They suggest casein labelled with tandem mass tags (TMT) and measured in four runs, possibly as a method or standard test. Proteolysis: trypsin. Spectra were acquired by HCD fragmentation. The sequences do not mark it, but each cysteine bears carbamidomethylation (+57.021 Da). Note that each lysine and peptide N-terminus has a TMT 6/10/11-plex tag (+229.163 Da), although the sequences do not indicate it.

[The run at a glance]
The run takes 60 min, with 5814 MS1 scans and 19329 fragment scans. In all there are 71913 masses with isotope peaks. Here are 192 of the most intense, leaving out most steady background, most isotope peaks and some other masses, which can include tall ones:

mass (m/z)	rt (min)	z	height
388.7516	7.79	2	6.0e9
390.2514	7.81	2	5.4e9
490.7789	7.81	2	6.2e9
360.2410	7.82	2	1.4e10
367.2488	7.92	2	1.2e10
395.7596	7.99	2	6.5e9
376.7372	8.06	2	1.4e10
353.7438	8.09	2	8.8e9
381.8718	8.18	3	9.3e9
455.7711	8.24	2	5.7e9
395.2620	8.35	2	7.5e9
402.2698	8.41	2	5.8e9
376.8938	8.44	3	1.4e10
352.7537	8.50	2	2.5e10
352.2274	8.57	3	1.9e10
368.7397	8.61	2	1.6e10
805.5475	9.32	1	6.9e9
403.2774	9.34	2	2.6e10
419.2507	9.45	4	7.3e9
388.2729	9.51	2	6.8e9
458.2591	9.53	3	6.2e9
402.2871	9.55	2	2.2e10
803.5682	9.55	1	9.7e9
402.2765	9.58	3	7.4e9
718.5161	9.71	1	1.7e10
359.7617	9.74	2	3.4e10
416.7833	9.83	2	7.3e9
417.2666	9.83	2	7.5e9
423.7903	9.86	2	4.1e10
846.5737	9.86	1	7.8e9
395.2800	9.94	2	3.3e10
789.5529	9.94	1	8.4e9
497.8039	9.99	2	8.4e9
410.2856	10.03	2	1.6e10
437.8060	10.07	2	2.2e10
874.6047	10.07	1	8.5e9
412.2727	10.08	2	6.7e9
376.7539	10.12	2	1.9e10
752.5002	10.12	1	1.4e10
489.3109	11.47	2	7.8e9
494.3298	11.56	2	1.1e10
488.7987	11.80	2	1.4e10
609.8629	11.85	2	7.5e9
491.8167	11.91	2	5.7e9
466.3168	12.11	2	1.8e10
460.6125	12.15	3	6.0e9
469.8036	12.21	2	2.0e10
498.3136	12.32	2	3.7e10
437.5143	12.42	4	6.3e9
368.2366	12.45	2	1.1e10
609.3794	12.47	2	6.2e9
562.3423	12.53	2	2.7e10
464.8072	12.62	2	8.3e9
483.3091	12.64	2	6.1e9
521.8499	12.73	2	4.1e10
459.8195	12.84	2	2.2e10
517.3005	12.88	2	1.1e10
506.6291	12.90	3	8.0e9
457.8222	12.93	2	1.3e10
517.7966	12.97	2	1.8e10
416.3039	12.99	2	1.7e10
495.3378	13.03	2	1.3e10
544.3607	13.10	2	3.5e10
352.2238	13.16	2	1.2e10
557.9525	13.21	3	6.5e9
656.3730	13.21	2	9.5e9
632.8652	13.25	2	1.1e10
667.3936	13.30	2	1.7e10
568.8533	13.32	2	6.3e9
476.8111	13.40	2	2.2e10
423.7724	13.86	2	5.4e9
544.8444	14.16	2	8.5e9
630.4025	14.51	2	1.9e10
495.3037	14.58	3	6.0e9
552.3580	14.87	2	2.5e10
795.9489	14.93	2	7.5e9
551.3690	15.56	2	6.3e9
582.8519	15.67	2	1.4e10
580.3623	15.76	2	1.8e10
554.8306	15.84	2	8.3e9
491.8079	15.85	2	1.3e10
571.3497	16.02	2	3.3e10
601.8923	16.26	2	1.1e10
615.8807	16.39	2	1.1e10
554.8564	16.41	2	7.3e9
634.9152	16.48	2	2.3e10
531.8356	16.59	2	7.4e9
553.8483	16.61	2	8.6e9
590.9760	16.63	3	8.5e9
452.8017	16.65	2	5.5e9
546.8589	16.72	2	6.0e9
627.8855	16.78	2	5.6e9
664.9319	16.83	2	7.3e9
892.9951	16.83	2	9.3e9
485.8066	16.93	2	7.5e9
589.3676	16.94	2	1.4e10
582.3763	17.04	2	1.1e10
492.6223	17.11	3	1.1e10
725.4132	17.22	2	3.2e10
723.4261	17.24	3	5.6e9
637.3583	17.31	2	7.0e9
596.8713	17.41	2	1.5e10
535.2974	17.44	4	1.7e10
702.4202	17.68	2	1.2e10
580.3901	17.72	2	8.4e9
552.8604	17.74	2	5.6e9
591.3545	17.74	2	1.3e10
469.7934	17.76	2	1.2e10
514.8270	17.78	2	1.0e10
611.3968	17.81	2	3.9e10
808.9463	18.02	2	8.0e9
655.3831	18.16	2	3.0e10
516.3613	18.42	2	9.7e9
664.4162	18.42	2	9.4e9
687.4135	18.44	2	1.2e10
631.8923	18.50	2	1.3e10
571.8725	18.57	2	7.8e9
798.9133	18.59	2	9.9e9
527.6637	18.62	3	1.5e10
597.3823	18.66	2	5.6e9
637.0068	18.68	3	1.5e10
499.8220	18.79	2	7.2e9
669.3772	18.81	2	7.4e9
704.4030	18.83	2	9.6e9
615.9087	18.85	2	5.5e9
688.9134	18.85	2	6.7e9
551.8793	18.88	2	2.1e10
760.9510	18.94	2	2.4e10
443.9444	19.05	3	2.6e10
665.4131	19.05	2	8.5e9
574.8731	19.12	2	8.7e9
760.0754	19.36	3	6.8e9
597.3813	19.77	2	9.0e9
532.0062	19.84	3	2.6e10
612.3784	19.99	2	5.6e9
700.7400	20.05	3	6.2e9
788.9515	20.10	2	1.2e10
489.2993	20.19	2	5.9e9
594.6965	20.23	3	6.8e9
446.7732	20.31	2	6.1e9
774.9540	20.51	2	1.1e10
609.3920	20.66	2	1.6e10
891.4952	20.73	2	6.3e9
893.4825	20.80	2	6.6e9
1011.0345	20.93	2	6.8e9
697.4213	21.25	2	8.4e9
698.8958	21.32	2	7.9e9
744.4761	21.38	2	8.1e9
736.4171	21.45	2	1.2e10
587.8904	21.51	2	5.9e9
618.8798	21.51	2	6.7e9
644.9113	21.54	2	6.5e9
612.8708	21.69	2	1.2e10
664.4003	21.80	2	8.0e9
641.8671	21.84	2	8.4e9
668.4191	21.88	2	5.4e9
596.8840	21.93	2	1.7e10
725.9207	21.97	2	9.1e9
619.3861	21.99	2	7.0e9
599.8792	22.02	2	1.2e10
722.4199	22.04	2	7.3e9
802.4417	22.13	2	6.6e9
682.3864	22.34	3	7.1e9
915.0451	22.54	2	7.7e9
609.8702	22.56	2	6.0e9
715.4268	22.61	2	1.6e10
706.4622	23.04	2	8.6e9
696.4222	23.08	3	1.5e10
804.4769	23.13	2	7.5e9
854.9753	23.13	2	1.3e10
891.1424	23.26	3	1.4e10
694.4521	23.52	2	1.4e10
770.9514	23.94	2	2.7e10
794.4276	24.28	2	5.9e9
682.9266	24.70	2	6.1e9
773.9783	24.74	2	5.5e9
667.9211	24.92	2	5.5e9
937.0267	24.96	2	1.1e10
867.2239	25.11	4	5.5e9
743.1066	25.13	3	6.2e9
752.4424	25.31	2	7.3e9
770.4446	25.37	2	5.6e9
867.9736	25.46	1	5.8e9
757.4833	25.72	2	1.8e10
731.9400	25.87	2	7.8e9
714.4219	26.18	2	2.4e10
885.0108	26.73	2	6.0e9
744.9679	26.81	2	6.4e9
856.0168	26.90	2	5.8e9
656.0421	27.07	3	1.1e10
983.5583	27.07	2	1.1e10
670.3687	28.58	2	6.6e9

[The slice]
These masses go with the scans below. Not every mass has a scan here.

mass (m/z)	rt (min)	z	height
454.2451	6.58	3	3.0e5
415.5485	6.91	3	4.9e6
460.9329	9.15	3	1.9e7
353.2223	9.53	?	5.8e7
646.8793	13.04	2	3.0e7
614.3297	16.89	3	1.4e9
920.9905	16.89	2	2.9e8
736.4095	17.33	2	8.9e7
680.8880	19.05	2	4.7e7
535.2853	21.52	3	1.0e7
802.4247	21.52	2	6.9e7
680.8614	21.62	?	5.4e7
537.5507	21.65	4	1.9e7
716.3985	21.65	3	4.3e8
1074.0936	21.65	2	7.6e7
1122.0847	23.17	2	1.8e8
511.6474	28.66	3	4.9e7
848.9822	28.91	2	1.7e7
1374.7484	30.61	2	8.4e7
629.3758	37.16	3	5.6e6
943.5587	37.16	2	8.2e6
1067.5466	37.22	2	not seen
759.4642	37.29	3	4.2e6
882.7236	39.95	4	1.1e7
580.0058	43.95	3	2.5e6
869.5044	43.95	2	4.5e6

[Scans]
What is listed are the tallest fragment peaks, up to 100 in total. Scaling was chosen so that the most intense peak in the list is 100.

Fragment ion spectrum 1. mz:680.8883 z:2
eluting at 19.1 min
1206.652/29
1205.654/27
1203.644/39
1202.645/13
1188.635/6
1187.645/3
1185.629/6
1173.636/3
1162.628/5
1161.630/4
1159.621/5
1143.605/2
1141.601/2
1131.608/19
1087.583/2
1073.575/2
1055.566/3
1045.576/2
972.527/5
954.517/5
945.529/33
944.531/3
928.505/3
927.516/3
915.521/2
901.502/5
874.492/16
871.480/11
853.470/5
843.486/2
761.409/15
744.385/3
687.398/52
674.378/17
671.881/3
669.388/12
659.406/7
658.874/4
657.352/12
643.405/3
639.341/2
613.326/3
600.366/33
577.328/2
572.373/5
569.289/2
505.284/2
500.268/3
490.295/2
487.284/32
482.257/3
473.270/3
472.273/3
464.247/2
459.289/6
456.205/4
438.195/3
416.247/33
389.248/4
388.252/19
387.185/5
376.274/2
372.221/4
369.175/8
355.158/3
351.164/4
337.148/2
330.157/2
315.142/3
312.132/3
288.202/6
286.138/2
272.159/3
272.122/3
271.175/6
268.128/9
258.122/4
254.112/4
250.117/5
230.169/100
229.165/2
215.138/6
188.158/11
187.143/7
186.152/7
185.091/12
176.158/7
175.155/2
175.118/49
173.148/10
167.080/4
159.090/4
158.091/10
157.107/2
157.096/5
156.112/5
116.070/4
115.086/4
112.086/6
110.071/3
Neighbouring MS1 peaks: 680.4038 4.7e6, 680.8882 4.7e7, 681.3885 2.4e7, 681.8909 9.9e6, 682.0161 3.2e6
Proposed peptide: WALSPSTTLR [very strong]
Matched peaks: 112.09 [imm R-NH3], 157.10 [int. SP-CO], 157.11 [y1-H2O], 158.09 [y1-NH3], 159.09 [imm W], 167.08 [int. SP-H2O], 175.12 [y1], 185.09 [int. SP], 187.14 [int. TL-CO], 215.14 [int. TL], 230.17 [tag ion], 254.11 [int. SPS-H2O], 268.13 [int. PST-H2O], 271.18 [y2-NH3], 272.12 [int. SPS], 272.16 [int. ALS], 286.14 [int. PST], 288.20 [y2], 372.22 [y3-NH3], 387.19 [int. PSTT], 388.25 [a1], 389.25 [y3], 416.25 [b1], 459.29 [a2], 473.27 [y9++], 487.28 [b2], 490.30 [y4], 500.27 [int. PSTTL], 572.37 [a3], 577.33 [y5], 600.37 [b3], 657.35 [y6-NH3], 659.41 [a4], 669.39 [b4-H2O], 671.88 [p-H2O++], 674.38 [y6], 687.40 [b4], 744.39 [y7-NH3], 761.41 [y7], 843.49 [a6], 853.47 [b6-H2O], 871.48 [b6], 874.49 [y8], 927.52 [y9-H2O], 928.51 [y9-NH3], 944.53 [a7], 945.53 [y9], 954.52 [b7-H2O], 972.53 [b7], 1045.58 [a8], 1055.57 [b8-H2O], 1073.58 [b8]

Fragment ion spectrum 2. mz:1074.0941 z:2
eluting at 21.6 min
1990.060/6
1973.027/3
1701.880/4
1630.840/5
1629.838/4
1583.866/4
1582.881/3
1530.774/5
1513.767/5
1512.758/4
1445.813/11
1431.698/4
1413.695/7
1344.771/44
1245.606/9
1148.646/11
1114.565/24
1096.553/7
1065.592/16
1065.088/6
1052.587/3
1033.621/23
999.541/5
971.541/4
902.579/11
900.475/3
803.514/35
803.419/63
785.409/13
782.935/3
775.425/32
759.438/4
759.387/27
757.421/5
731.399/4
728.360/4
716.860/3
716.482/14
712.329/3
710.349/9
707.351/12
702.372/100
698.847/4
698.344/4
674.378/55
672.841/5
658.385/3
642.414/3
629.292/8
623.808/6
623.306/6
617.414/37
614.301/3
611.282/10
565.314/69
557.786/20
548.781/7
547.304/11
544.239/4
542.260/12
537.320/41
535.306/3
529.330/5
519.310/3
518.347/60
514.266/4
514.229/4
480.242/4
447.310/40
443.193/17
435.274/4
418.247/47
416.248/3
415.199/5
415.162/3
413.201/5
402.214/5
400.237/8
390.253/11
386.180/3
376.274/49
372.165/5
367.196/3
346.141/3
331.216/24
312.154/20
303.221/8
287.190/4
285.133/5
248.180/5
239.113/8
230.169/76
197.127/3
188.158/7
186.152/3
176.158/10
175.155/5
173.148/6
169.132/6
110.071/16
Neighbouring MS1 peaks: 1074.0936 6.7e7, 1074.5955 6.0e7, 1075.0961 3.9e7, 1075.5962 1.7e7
Proposed peptide: TSFHTPVDMVSVVAAK [very strong]
Matched peaks: 110.07 [imm H], 169.13 [int. PV-CO], 197.13 [int. PV], 230.17 [tag ion], 239.11 [int. HT], 285.13 [int. FH], 303.22 [a1], 312.15 [int. PVD], 331.22 [b1], 346.14 [int. VDM], 372.17 [int. SFH], 376.27 [y1], 386.18 [int. FHT], 390.25 [a2], 400.24 [b2-H2O], 413.20 [int. TPVD], 418.25 [b2], 443.19 [int. PVDM], 447.31 [y2], 518.35 [y3], 537.32 [a3], 542.26 [int. PVDMV], 547.30 [b3-H2O], 548.78 [b8-H2O++], 557.79 [b8++], 565.31 [b3], 614.30 [b9-H2O++], 617.41 [y4], 623.31 [b9++], 623.81 [b9++ 13C], 629.29 [int. PVDMVS], 672.84 [b10++], 674.38 [a4], 702.37 [b4], 707.35 [b11-H2O++], 716.48 [y5], 775.43 [a5], 782.94 [y13-H2O++], 785.41 [b5-H2O], 803.42 [b5], 803.51 [y6], 900.48 [b6], 902.58 [y7], 971.54 [a7], 999.54 [b7], 1033.62 [y8], 1065.09 [p-H2O++], 1096.55 [b8-H2O], 1114.57 [b8], 1148.65 [y9], 1245.61 [b9], 1344.77 [y11], 1413.70 [b11-H2O], 1431.70 [b11], 1445.81 [y12], 1512.76 [b12-H2O], 1513.77 [b12-H2O 13C], 1530.77 [b12], 1582.88 [y13], 1629.84 [b13], 1630.84 [b13 13C]

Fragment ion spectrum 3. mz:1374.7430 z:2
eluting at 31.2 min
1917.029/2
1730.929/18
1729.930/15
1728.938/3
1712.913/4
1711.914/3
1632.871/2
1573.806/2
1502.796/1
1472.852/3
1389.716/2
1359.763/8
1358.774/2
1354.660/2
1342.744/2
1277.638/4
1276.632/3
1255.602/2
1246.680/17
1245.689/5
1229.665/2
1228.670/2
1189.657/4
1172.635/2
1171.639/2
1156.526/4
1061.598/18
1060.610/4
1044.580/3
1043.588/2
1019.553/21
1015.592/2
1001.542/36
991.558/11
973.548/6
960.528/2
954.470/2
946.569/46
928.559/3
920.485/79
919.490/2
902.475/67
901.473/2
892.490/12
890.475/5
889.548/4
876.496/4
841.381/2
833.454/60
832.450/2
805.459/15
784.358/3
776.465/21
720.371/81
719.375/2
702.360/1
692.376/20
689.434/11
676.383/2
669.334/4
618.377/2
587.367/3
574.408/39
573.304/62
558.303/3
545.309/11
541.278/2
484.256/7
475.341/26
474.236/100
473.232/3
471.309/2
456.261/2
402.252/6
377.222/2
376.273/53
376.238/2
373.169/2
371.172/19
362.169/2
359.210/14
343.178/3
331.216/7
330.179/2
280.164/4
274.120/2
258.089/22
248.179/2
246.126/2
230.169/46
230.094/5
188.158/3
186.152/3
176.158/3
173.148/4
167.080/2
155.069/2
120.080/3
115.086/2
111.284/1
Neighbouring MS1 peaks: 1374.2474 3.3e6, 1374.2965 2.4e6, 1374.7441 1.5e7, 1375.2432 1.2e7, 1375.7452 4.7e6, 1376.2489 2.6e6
Proposed peptide: EDVFLSVPCILGQN[Deamidated]GISDVVK [very strong]
Matched peaks: 120.08 [imm F], 230.09 [int. PC-CO], 230.17 [tag ion], 246.13 [int. CI-CO], 258.09 [int. PC], 274.12 [int. CI], 331.22 [a1], 359.21 [b1], 362.17 [int. DVF], 371.17 [int. PCI], 373.17 [int. N[Deamidated]GIS], 376.27 [y1], 474.24 [b2], 475.34 [y2], 484.26 [int. PCIL], 541.28 [int. PCILG], 545.31 [a3], 573.30 [b3], 574.41 [y3], 669.33 [int. PCILGQ], 689.43 [y4], 692.38 [a4], 702.36 [b4-H2O], 720.37 [b4], 776.47 [y5], 805.46 [a5], 833.45 [b5], 889.55 [y6], 892.49 [a6], 902.48 [b6-H2O], 920.49 [b6], 928.56 [y7-H2O], 946.57 [y7], 991.56 [a7], 1001.54 [b7-H2O], 1019.55 [b7], 1043.59 [y8-H2O], 1061.60 [y8], 1171.64 [y9-H2O], 1172.64 [y9-NH3], 1189.66 [y9], 1228.67 [y10-H2O], 1229.67 [y10-H2O 13C], 1246.68 [y10], 1276.63 [b9], 1277.64 [b9 13C], 1359.76 [y11], 1389.72 [b10], 1472.85 [y12], 1502.80 [b11], 1632.87 [y13], 1711.91 [y14-H2O], 1712.91 [y14-H2O 13C], 1729.93 [y14], 1730.93 [y14 13C]

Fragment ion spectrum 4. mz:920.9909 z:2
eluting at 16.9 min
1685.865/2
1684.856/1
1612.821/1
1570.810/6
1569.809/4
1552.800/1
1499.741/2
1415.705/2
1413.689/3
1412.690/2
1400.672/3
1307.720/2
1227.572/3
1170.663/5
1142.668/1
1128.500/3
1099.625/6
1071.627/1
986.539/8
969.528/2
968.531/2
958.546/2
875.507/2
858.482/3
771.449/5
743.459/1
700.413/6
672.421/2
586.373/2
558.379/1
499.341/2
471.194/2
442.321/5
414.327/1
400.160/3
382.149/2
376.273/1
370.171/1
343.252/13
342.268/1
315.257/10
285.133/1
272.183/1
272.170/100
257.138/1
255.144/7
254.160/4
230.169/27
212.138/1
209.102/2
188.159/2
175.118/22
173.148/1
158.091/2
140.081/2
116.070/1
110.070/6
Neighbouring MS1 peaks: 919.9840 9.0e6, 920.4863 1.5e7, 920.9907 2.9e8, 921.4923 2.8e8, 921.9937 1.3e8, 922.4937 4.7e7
Proposed peptide: IVGSNASQLAHFDPR [very strong]
Matched peaks: 110.07 [imm H], 158.09 [y1-NH3], 175.12 [y1], 209.10 [int. AH], 230.17 [tag ion], 254.16 [y2-H2O], 255.14 [y2-NH3], 257.14 [int. HF-CO], 272.17 [y2], 285.13 [int. HF], 315.26 [a1], 343.25 [b1], 370.17 [y3-NH3], 400.16 [int. HFD], 414.33 [a2], 442.32 [b2], 471.19 [int. AHFD], 499.34 [b3], 558.38 [a4], 586.37 [b4], 672.42 [a5], 700.41 [b5], 743.46 [a6], 771.45 [b6], 858.48 [b7], 958.55 [a8], 968.53 [b8-H2O], 969.53 [b8-H2O 13C], 986.54 [b8], 1071.63 [a9], 1099.63 [b9], 1142.67 [a10], 1170.66 [b10], 1307.72 [b11], 1552.80 [b13-NH3], 1569.81 [b13], 1570.81 [b13 13C]

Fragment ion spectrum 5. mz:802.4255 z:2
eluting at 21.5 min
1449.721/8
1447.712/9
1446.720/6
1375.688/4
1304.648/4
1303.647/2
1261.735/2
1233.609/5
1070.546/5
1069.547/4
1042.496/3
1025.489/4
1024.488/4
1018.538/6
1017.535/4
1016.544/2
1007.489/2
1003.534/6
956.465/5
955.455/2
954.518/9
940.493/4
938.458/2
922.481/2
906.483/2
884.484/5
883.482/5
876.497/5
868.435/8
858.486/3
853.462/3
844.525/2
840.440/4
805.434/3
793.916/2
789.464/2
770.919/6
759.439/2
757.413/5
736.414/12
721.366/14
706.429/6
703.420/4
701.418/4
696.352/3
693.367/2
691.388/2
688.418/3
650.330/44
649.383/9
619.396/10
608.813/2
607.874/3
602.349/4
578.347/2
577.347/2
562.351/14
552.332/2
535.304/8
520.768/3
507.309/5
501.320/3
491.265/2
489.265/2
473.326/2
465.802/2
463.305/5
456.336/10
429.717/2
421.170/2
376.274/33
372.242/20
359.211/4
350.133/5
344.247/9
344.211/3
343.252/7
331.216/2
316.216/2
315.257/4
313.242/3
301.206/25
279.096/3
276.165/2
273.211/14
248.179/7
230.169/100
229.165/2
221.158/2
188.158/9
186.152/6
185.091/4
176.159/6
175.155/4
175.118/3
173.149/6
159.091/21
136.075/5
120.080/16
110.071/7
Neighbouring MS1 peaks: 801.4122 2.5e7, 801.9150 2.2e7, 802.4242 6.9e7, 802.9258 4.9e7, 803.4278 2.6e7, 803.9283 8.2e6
Proposed peptide: AAYDAFSSWK [very strong]
Matched peaks: 120.08 [imm F], 136.08 [imm Y], 159.09 [imm W], 230.17 [tag ion], 273.21 [a1], 279.10 [int. YD], 301.21 [b1], 344.25 [a2], 350.13 [int. AYD], 372.24 [b2], 376.27 [y1], 421.17 [int. AYDA], 507.31 [a3], 535.30 [b3], 562.35 [y2], 649.38 [y3], 650.33 [b4], 721.37 [b5], 736.41 [y4], 793.92 [p-NH3++], 840.44 [a6], 868.44 [b6], 883.48 [y5], 884.48 [y5 13C], 954.52 [y6], 1024.49 [b8-H2O], 1025.49 [b8-H2O 13C], 1042.50 [b8], 1069.55 [y7], 1070.55 [y7 13C], 1303.65 [y9]

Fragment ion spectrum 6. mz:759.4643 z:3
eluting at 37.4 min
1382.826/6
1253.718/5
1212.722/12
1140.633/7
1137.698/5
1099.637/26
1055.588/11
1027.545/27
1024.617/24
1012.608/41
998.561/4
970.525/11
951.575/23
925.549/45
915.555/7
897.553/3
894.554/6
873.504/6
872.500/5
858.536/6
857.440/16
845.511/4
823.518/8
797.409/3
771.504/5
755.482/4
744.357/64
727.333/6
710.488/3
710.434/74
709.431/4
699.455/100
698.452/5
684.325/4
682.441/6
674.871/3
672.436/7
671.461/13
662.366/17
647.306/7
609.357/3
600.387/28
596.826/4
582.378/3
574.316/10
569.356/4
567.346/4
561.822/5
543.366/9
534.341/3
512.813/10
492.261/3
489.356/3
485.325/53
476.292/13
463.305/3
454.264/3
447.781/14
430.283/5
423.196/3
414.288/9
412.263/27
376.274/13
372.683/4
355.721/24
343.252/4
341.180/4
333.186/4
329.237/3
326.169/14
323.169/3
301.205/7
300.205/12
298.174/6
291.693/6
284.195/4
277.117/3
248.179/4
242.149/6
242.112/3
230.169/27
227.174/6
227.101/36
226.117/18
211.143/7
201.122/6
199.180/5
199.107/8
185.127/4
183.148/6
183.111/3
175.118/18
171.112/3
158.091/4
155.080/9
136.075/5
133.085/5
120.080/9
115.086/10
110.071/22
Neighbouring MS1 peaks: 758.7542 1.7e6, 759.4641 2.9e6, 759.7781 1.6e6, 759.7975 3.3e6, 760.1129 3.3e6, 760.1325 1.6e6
Proposed peptide: ALAPQLAGLLSPGSVLLLSAR [very strong]
Matched peaks: 158.09 [y1-NH3], 175.12 [y1], 230.17 [tag ion], 242.11 [int. SPG], 242.15 [int. LAG], 284.20 [int. GLL], 298.17 [int. LSP], 301.21 [b1], 333.19 [y3], 341.18 [int. PGSV], 414.29 [b2], 454.26 [int. PGSVL], 485.33 [b3], 567.35 [int. PGSVLL], 582.38 [b4], 672.44 [y6], 682.44 [a5], 710.43 [b5], 771.50 [y7], 823.52 [b6], 858.54 [y8], 894.55 [b7], 897.55 [y9-H2O], 915.56 [y9], 951.58 [b8], 1012.61 [y10], 1099.64 [y11], 1212.72 [y12], 1382.83 [y14]

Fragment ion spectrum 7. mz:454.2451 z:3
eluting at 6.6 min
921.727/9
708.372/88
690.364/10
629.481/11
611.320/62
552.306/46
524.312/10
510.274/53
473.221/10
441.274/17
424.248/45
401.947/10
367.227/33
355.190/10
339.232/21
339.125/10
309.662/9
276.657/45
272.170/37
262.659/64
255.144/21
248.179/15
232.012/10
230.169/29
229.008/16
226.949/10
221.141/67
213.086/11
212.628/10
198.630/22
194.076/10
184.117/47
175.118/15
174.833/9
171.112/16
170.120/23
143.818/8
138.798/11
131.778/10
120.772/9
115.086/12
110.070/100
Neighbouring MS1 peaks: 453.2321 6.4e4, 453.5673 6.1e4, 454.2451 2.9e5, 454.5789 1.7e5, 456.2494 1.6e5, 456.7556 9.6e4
Proposed peptide: HGQTPTTHPR [very strong]
Matched peaks: 110.07 [imm H], 175.12 [y1], 184.12 [b1++], 212.63 [b2++], 230.17 [tag ion], 255.14 [y2-NH3], 272.17 [y2], 276.66 [b3++], 339.23 [a1], 367.23 [b1], 424.25 [b2], 510.27 [y4], 524.31 [a3], 552.31 [b3], 611.32 [y5], 690.36 [y6-H2O], 708.37 [y6]

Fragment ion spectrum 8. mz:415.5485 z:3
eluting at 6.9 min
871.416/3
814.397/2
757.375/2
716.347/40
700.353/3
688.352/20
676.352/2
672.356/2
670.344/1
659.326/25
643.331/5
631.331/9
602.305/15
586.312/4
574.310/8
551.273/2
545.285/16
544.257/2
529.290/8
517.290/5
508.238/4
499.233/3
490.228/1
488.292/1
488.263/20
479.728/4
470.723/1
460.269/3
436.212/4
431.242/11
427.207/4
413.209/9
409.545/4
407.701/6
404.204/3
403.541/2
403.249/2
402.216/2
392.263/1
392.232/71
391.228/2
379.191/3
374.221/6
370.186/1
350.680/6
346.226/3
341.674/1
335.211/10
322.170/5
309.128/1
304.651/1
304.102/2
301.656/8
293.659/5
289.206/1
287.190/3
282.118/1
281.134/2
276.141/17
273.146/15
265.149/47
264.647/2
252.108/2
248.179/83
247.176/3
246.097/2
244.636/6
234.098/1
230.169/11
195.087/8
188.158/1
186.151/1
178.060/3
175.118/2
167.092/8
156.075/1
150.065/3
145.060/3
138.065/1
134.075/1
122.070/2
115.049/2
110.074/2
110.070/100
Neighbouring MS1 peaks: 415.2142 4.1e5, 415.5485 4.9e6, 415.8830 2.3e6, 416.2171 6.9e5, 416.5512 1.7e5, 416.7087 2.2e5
Proposed peptide: not identified

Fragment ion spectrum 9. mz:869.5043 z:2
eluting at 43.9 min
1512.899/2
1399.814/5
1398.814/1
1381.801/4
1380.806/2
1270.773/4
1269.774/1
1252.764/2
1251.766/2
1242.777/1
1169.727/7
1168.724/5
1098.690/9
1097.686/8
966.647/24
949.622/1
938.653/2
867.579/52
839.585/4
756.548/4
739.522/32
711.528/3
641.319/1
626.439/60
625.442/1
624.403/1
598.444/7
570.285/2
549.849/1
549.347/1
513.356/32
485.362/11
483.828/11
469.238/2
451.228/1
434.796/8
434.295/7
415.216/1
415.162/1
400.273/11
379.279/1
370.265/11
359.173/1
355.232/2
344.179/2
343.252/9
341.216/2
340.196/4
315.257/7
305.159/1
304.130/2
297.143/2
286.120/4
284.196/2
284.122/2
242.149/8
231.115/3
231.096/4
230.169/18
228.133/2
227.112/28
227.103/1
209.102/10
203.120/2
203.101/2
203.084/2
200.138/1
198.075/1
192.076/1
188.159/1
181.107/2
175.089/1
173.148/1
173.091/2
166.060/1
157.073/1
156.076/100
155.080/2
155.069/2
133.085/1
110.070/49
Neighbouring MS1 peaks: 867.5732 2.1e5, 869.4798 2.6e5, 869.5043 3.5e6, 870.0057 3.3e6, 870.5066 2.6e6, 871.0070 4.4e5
Proposed peptide: IGLIIQVMATELAH [very strong]
Matched peaks: 110.07 [imm H], 155.08 [int. AT-H2O], 156.08 [y1], 173.09 [int. AT], 175.09 [int. MA-CO], 200.14 [int. QV-CO], 203.08 [int. MA], 203.10 [int. TE-CO], 203.12 [int. VM-CO], 209.10 [y2-H2O], 227.11 [y2], 228.13 [int. QV], 230.17 [tag ion], 231.10 [int. TE], 231.12 [int. VM], 242.15 [int. IQ], 284.20 [int. GLI], 286.12 [int. MAT-H2O], 304.13 [int. MAT], 315.26 [a1], 340.20 [y3], 341.22 [int. IQV], 343.25 [b1], 344.18 [int. TEL], 355.23 [int. IIQ], 359.17 [int. QVM], 400.27 [b2], 415.22 [int. ATEL], 451.23 [y4-H2O], 469.24 [y4], 485.36 [a3], 513.36 [b3], 570.29 [y5], 598.44 [a4], 626.44 [b4], 641.32 [y6], 711.53 [a5], 739.52 [b5], 839.59 [a6], 867.58 [b6], 938.65 [a7], 949.62 [b7-NH3], 966.65 [b7], 1097.69 [b8], 1098.69 [b8 13C], 1168.72 [b9], 1251.77 [b10-H2O], 1252.76 [b10-H2O 13C], 1269.77 [b10], 1380.81 [b11-H2O], 1398.81 [b11]

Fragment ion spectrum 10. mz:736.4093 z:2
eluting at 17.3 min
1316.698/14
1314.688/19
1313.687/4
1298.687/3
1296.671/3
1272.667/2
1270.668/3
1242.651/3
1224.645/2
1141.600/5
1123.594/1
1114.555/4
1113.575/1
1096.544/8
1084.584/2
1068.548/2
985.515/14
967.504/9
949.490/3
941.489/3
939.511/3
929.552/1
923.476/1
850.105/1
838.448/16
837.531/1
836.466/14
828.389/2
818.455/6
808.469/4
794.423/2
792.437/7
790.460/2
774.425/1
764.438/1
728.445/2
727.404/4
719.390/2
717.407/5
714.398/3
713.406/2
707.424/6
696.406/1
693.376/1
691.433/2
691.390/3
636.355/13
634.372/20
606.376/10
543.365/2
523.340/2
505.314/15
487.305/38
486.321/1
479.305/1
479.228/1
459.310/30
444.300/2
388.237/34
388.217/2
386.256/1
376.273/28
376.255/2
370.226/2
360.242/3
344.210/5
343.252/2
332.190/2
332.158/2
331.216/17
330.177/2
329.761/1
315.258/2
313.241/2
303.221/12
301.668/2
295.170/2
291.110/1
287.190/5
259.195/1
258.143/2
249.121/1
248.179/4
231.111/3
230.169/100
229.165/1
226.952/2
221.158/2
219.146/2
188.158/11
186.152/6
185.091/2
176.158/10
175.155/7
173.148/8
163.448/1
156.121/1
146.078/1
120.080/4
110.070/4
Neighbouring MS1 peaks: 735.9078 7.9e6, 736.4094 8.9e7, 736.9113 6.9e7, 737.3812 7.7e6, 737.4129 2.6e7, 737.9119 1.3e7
Proposed peptide: TGVFTTMEK [very strong]
Matched peaks: 120.08 [imm F], 230.17 [tag ion], 231.11 [int. FT-H2O], 249.12 [int. FT], 303.22 [a1], 331.22 [b1], 360.24 [a2], 370.23 [b2-H2O], 376.27 [y1], 388.24 [b2], 459.31 [a3], 487.31 [b3], 505.31 [y2], 606.38 [a4], 634.37 [b4], 636.36 [y3], 717.41 [b5-H2O], 719.39 [y4-H2O], 727.40 [p-H2O++], 808.47 [a6], 818.46 [b6-H2O], 836.47 [b6], 838.45 [y5], 939.51 [a7], 949.49 [b7-H2O], 967.50 [b7], 985.52 [y6], 1068.55 [a8], 1084.58 [y7], 1096.54 [b8], 1123.59 [y8-H2O], 1141.60 [y8]

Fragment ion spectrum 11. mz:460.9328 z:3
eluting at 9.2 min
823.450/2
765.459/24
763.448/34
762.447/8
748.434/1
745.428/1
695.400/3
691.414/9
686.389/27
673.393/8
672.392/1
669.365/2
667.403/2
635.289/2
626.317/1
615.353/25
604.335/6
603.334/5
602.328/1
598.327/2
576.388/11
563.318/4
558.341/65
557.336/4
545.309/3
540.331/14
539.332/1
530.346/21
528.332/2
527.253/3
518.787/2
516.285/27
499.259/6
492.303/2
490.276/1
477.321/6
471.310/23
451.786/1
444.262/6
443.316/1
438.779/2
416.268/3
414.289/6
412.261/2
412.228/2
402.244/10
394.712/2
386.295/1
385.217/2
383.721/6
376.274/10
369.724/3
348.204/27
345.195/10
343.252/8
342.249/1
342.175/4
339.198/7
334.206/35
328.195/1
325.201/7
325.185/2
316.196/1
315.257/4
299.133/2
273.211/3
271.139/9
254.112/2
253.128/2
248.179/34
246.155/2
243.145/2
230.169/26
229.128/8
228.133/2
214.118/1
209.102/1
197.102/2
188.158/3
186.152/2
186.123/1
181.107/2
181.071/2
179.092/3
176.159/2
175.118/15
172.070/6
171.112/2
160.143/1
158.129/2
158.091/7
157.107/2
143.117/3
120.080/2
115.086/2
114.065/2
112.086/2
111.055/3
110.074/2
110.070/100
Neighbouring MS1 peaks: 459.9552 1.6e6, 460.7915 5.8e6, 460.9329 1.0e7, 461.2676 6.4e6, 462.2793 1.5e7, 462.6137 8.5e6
Proposed peptide: IAGSHAVNGVAR [very strong]
Matched peaks: 110.07 [imm H], 112.09 [imm R-NH3], 143.12 [int. AV-CO], 157.11 [y1-H2O], 158.09 [y1-NH3], 171.11 [int. AV], 172.07 [int. NG], 175.12 [y1], 181.11 [int. HA-CO], 186.12 [int. VN-CO], 209.10 [int. HA], 214.12 [int. VN], 228.13 [int. GVA], 229.13 [y2-NH3], 230.17 [tag ion], 246.16 [y2], 271.14 [int. VNG], 315.26 [a1], 328.20 [y3-NH3], 339.20 [b5-H2O++], 342.18 [int. AVNG], 343.25 [b1], 348.20 [b5++], 383.72 [b6++], 385.22 [y4-NH3], 386.30 [a2], 402.24 [y4], 412.23 [y8++], 414.29 [b2], 443.32 [a3], 471.31 [b3], 490.28 [b8++], 499.26 [y5-NH3], 516.29 [y5], 518.79 [b9++], 530.35 [a4], 540.33 [b4-H2O], 558.34 [b4], 598.33 [y6-NH3], 615.35 [y6], 667.40 [a5], 669.37 [y7-NH3], 686.39 [y7], 695.40 [b5], 823.45 [y8]

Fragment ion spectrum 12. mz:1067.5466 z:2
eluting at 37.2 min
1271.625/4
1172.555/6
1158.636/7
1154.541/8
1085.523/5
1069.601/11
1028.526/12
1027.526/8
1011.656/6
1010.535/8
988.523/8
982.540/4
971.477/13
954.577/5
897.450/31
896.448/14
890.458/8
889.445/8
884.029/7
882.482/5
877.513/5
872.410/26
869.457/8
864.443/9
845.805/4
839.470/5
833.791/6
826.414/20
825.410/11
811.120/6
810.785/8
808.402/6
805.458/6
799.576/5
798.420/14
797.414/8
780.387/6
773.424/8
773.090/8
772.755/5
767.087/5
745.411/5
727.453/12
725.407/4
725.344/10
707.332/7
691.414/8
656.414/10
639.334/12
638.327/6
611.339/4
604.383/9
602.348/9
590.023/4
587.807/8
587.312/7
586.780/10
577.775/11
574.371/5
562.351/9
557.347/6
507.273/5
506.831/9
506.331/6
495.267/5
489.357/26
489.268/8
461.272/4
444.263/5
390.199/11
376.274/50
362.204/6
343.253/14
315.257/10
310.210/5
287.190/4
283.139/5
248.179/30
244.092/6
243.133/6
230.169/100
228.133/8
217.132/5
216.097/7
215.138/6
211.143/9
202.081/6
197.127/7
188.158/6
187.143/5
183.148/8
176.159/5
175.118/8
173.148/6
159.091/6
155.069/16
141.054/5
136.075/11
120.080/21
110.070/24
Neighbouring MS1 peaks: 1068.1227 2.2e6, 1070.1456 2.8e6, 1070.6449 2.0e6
Proposed peptide: CVLFDFMDSVSDLK [very strong]
Matched peaks: 120.08 [imm F], 230.17 [tag ion], 362.20 [a1], 376.27 [y1], 390.20 [b1], 461.27 [a2], 489.27 [b2], 489.36 [y2], 602.35 [b3], 604.38 [y3], 691.41 [y4], 864.44 [b5], 877.51 [y6]

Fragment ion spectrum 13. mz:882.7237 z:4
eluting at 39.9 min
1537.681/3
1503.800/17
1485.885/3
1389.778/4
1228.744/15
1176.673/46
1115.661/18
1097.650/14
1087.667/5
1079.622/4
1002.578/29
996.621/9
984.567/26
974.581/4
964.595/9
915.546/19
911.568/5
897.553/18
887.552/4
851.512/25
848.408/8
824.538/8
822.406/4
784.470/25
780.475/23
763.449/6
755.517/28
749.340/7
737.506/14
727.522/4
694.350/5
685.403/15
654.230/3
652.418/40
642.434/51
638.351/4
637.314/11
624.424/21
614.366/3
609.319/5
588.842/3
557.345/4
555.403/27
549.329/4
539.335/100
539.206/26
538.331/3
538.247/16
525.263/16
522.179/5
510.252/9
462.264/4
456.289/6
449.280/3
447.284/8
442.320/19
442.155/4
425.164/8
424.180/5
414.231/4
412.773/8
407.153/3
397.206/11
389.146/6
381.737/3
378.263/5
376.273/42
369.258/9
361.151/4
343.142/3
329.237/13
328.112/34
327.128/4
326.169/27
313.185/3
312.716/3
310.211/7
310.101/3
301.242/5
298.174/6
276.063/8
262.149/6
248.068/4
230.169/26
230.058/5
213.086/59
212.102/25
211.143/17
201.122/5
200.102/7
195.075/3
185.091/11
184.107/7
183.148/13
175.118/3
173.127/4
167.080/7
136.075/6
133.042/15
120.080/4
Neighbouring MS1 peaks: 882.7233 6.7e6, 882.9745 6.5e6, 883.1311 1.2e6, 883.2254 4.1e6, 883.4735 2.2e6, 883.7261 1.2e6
Proposed peptide: VLLSICSLLCDPNPDDPLVPDIAQIYK selected as M+1 [very strong]
Matched peaks: 133.04 [imm C(cam)], 136.08 [imm Y], 173.13 [int. LS-CO], 183.15 [int. PL-CO], 184.11 [int. PN-CO], 185.09 [int. DP-CO], 200.10 [int. AQ], 201.12 [int. LS], 211.14 [int. PL], 212.10 [int. PN], 213.09 [int. DP], 230.06 [int. CS-H2O], 230.17 [tag ion], 248.07 [int. CS], 276.06 [int. CD], 301.24 [a1], 310.21 [int. PLV], 313.19 [int. IAQ], 326.17 [int. DPL], 327.13 [int. DPN], 328.11 [int. PDD], 329.24 [b1], 343.14 [int. SIC-H2O], 361.15 [int. SIC], 376.27 [y1], 389.15 [int. LCD], 397.21 [int. PDIA], 424.18 [int. DPNP], 425.16 [int. PDDP], 442.16 [int. NPDD], 442.32 [b2], 525.26 [int. PDIAQ], 538.25 [int. PDDPL], 539.21 [int. PNPDD], 539.34 [y2], 555.40 [b3], 588.84 [y8++], 624.42 [b4-H2O], 637.31 [int. PDDPLV], 642.43 [b4], 652.42 [y3], 727.52 [a5], 737.51 [b5-H2O], 755.52 [b5], 763.45 [y4-NH3], 780.48 [y4], 851.51 [y5], 887.55 [a6], 915.55 [b6], 964.60 [y6], 974.58 [a7], 984.57 [b7-H2O], 1002.58 [b7], 1079.62 [y7], 1087.67 [a8], 1097.65 [b8-H2O], 1115.66 [b8], 1176.67 [y8], 1228.74 [b9], 1485.89 [y11], 1503.80 [b11]

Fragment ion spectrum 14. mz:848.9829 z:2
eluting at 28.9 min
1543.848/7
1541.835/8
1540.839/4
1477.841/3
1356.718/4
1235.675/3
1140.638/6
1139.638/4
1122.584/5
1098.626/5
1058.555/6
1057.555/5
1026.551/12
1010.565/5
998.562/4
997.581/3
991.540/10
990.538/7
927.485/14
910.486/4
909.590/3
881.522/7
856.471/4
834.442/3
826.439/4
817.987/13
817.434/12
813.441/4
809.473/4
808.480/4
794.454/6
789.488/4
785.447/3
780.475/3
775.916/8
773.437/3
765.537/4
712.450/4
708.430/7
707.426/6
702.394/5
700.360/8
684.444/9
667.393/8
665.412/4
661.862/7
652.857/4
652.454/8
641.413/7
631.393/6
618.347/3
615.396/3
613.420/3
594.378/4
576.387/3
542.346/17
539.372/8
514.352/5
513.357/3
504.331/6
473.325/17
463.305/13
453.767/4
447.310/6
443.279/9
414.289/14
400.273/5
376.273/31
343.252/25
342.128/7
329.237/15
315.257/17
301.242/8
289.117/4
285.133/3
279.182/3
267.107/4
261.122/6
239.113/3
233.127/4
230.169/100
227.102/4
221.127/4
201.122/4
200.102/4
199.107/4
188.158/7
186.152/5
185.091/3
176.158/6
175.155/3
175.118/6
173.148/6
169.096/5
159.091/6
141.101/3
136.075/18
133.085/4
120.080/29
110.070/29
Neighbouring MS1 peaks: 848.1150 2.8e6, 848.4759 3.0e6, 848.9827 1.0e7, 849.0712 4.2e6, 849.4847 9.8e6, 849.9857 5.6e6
Proposed peptide: LAQVFSDMISK [very strong]
Matched peaks: 120.08 [imm F], 230.17 [tag ion], 315.26 [a1], 343.25 [b1], 376.27 [y1], 414.29 [b2], 463.31 [y2], 514.35 [a3], 542.35 [b3], 576.39 [y3], 613.42 [a4], 641.41 [b4], 707.43 [y4], 990.54 [b7]

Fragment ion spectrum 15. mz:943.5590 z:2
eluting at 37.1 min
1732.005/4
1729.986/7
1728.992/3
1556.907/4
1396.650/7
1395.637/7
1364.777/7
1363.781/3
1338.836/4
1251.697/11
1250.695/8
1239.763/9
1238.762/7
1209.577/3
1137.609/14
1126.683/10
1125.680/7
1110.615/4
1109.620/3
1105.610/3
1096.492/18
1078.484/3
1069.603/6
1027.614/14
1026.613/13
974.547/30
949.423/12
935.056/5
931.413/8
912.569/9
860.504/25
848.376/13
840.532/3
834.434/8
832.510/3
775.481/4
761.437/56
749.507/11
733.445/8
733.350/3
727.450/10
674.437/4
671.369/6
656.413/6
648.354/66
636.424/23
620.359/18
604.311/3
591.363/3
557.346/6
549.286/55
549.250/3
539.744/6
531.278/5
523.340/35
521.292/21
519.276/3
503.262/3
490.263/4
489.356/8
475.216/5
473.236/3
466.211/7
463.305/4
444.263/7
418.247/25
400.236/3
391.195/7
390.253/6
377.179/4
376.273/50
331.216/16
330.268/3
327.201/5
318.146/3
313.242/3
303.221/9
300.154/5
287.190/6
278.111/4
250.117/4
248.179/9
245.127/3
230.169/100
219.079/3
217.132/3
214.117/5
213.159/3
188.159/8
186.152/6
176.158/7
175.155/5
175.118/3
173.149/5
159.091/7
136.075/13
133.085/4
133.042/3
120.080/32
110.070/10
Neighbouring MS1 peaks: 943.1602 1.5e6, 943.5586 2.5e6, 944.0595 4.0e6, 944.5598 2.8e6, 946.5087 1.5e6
Proposed peptide: TSMVLVNYLLFK [very strong]
Matched peaks: 120.08 [imm F], 136.08 [imm Y], 213.16 [int. VL], 214.12 [int. VN], 219.08 [int. SM], 230.17 [tag ion], 250.12 [int. NY-CO], 278.11 [int. NY], 303.22 [a1], 318.15 [int. SMV], 327.20 [int. LVN], 331.22 [b1], 376.27 [y1], 377.18 [int. VNY], 390.25 [a2], 391.20 [int. NYL], 400.24 [b2-H2O], 418.25 [b2], 490.26 [int. LVNY], 521.29 [a3], 523.34 [y2], 531.28 [b3-H2O], 549.29 [b3], 620.36 [a4], 636.42 [y3], 648.35 [b4], 733.45 [a5], 749.51 [y4], 761.44 [b5], 832.51 [a6], 860.50 [b6], 912.57 [y5], 974.55 [b7], 1026.61 [y6], 1027.61 [y6 13C], 1109.62 [a8], 1110.62 [a8 13C], 1125.68 [y7], 1126.68 [y7 13C], 1137.61 [b8], 1238.76 [y8], 1239.76 [y8 13C], 1250.70 [b9], 1251.70 [b9 13C], 1363.78 [b10]

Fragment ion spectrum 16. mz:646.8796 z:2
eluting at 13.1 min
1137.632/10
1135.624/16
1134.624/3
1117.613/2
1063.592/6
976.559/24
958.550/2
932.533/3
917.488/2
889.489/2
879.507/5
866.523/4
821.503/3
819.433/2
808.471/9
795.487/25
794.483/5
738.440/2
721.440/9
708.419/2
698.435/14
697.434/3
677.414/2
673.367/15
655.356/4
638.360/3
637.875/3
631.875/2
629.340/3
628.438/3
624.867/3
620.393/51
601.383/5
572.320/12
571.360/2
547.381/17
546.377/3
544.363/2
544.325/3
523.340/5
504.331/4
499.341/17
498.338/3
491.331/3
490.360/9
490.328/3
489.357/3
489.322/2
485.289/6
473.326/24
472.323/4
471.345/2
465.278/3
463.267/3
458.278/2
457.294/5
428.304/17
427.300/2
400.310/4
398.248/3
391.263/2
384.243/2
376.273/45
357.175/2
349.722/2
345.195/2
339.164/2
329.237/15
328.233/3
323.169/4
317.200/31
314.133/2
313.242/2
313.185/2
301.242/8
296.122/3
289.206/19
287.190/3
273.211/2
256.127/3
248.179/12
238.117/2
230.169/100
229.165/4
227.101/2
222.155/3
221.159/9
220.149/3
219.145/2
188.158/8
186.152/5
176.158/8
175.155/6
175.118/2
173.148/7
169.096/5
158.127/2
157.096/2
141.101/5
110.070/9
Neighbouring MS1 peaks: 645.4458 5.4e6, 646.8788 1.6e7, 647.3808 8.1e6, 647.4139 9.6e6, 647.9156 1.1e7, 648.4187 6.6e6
Proposed peptide: SPASTPFK [very strong]
Matched peaks: 230.17 [tag ion], 238.12 [int. PAS-H2O], 256.13 [int. PAS], 289.21 [a1], 317.20 [b1], 357.18 [int. PAST], 376.27 [y1], 457.29 [a3], 485.29 [b3], 523.34 [y2], 544.33 [a4], 572.32 [b4], 620.39 [y3], 637.88 [p-H2O++], 638.36 [p-NH3++], 655.36 [b5-H2O], 673.37 [b5], 721.44 [y4], 808.47 [y5], 879.51 [y6], 889.49 [a7], 917.49 [b7], 958.55 [y7-H2O], 976.56 [y7]

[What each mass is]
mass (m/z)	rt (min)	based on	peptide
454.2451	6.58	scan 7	HGQTPTTHPR
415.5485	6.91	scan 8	unknown
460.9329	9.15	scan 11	IAGSHAVNGVAR
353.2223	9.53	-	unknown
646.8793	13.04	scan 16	SPASTPFK
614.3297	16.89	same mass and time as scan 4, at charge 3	IVGSNASQLAHFDPR
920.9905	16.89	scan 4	IVGSNASQLAHFDPR
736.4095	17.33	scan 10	TGVFTTMEK
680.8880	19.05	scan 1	WALSPSTTLR
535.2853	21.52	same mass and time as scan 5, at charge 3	AAYDAFSSWK
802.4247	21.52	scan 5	AAYDAFSSWK
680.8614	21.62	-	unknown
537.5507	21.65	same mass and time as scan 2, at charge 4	TSFHTPVDMVSVVAAK
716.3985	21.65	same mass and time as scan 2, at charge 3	TSFHTPVDMVSVVAAK
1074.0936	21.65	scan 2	TSFHTPVDMVSVVAAK
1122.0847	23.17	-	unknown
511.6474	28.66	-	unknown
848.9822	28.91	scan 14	LAQVFSDMISK
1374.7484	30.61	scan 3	EDVFLSVPCILGQN[Deamidated]GISDVVK
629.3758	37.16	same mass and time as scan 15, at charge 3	TSMVLVNYLLFK
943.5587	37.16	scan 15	TSMVLVNYLLFK
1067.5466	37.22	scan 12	CVLFDFMDSVSDLK
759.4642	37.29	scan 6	ALAPQLAGLLSPGSVLLLSAR
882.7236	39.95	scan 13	VLLSICSLLCDPNPDDPLVPDIAQIYK selected as M+1
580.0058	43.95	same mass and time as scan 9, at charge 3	IGLIIQVMATELAH
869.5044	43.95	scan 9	IGLIIQVMATELAH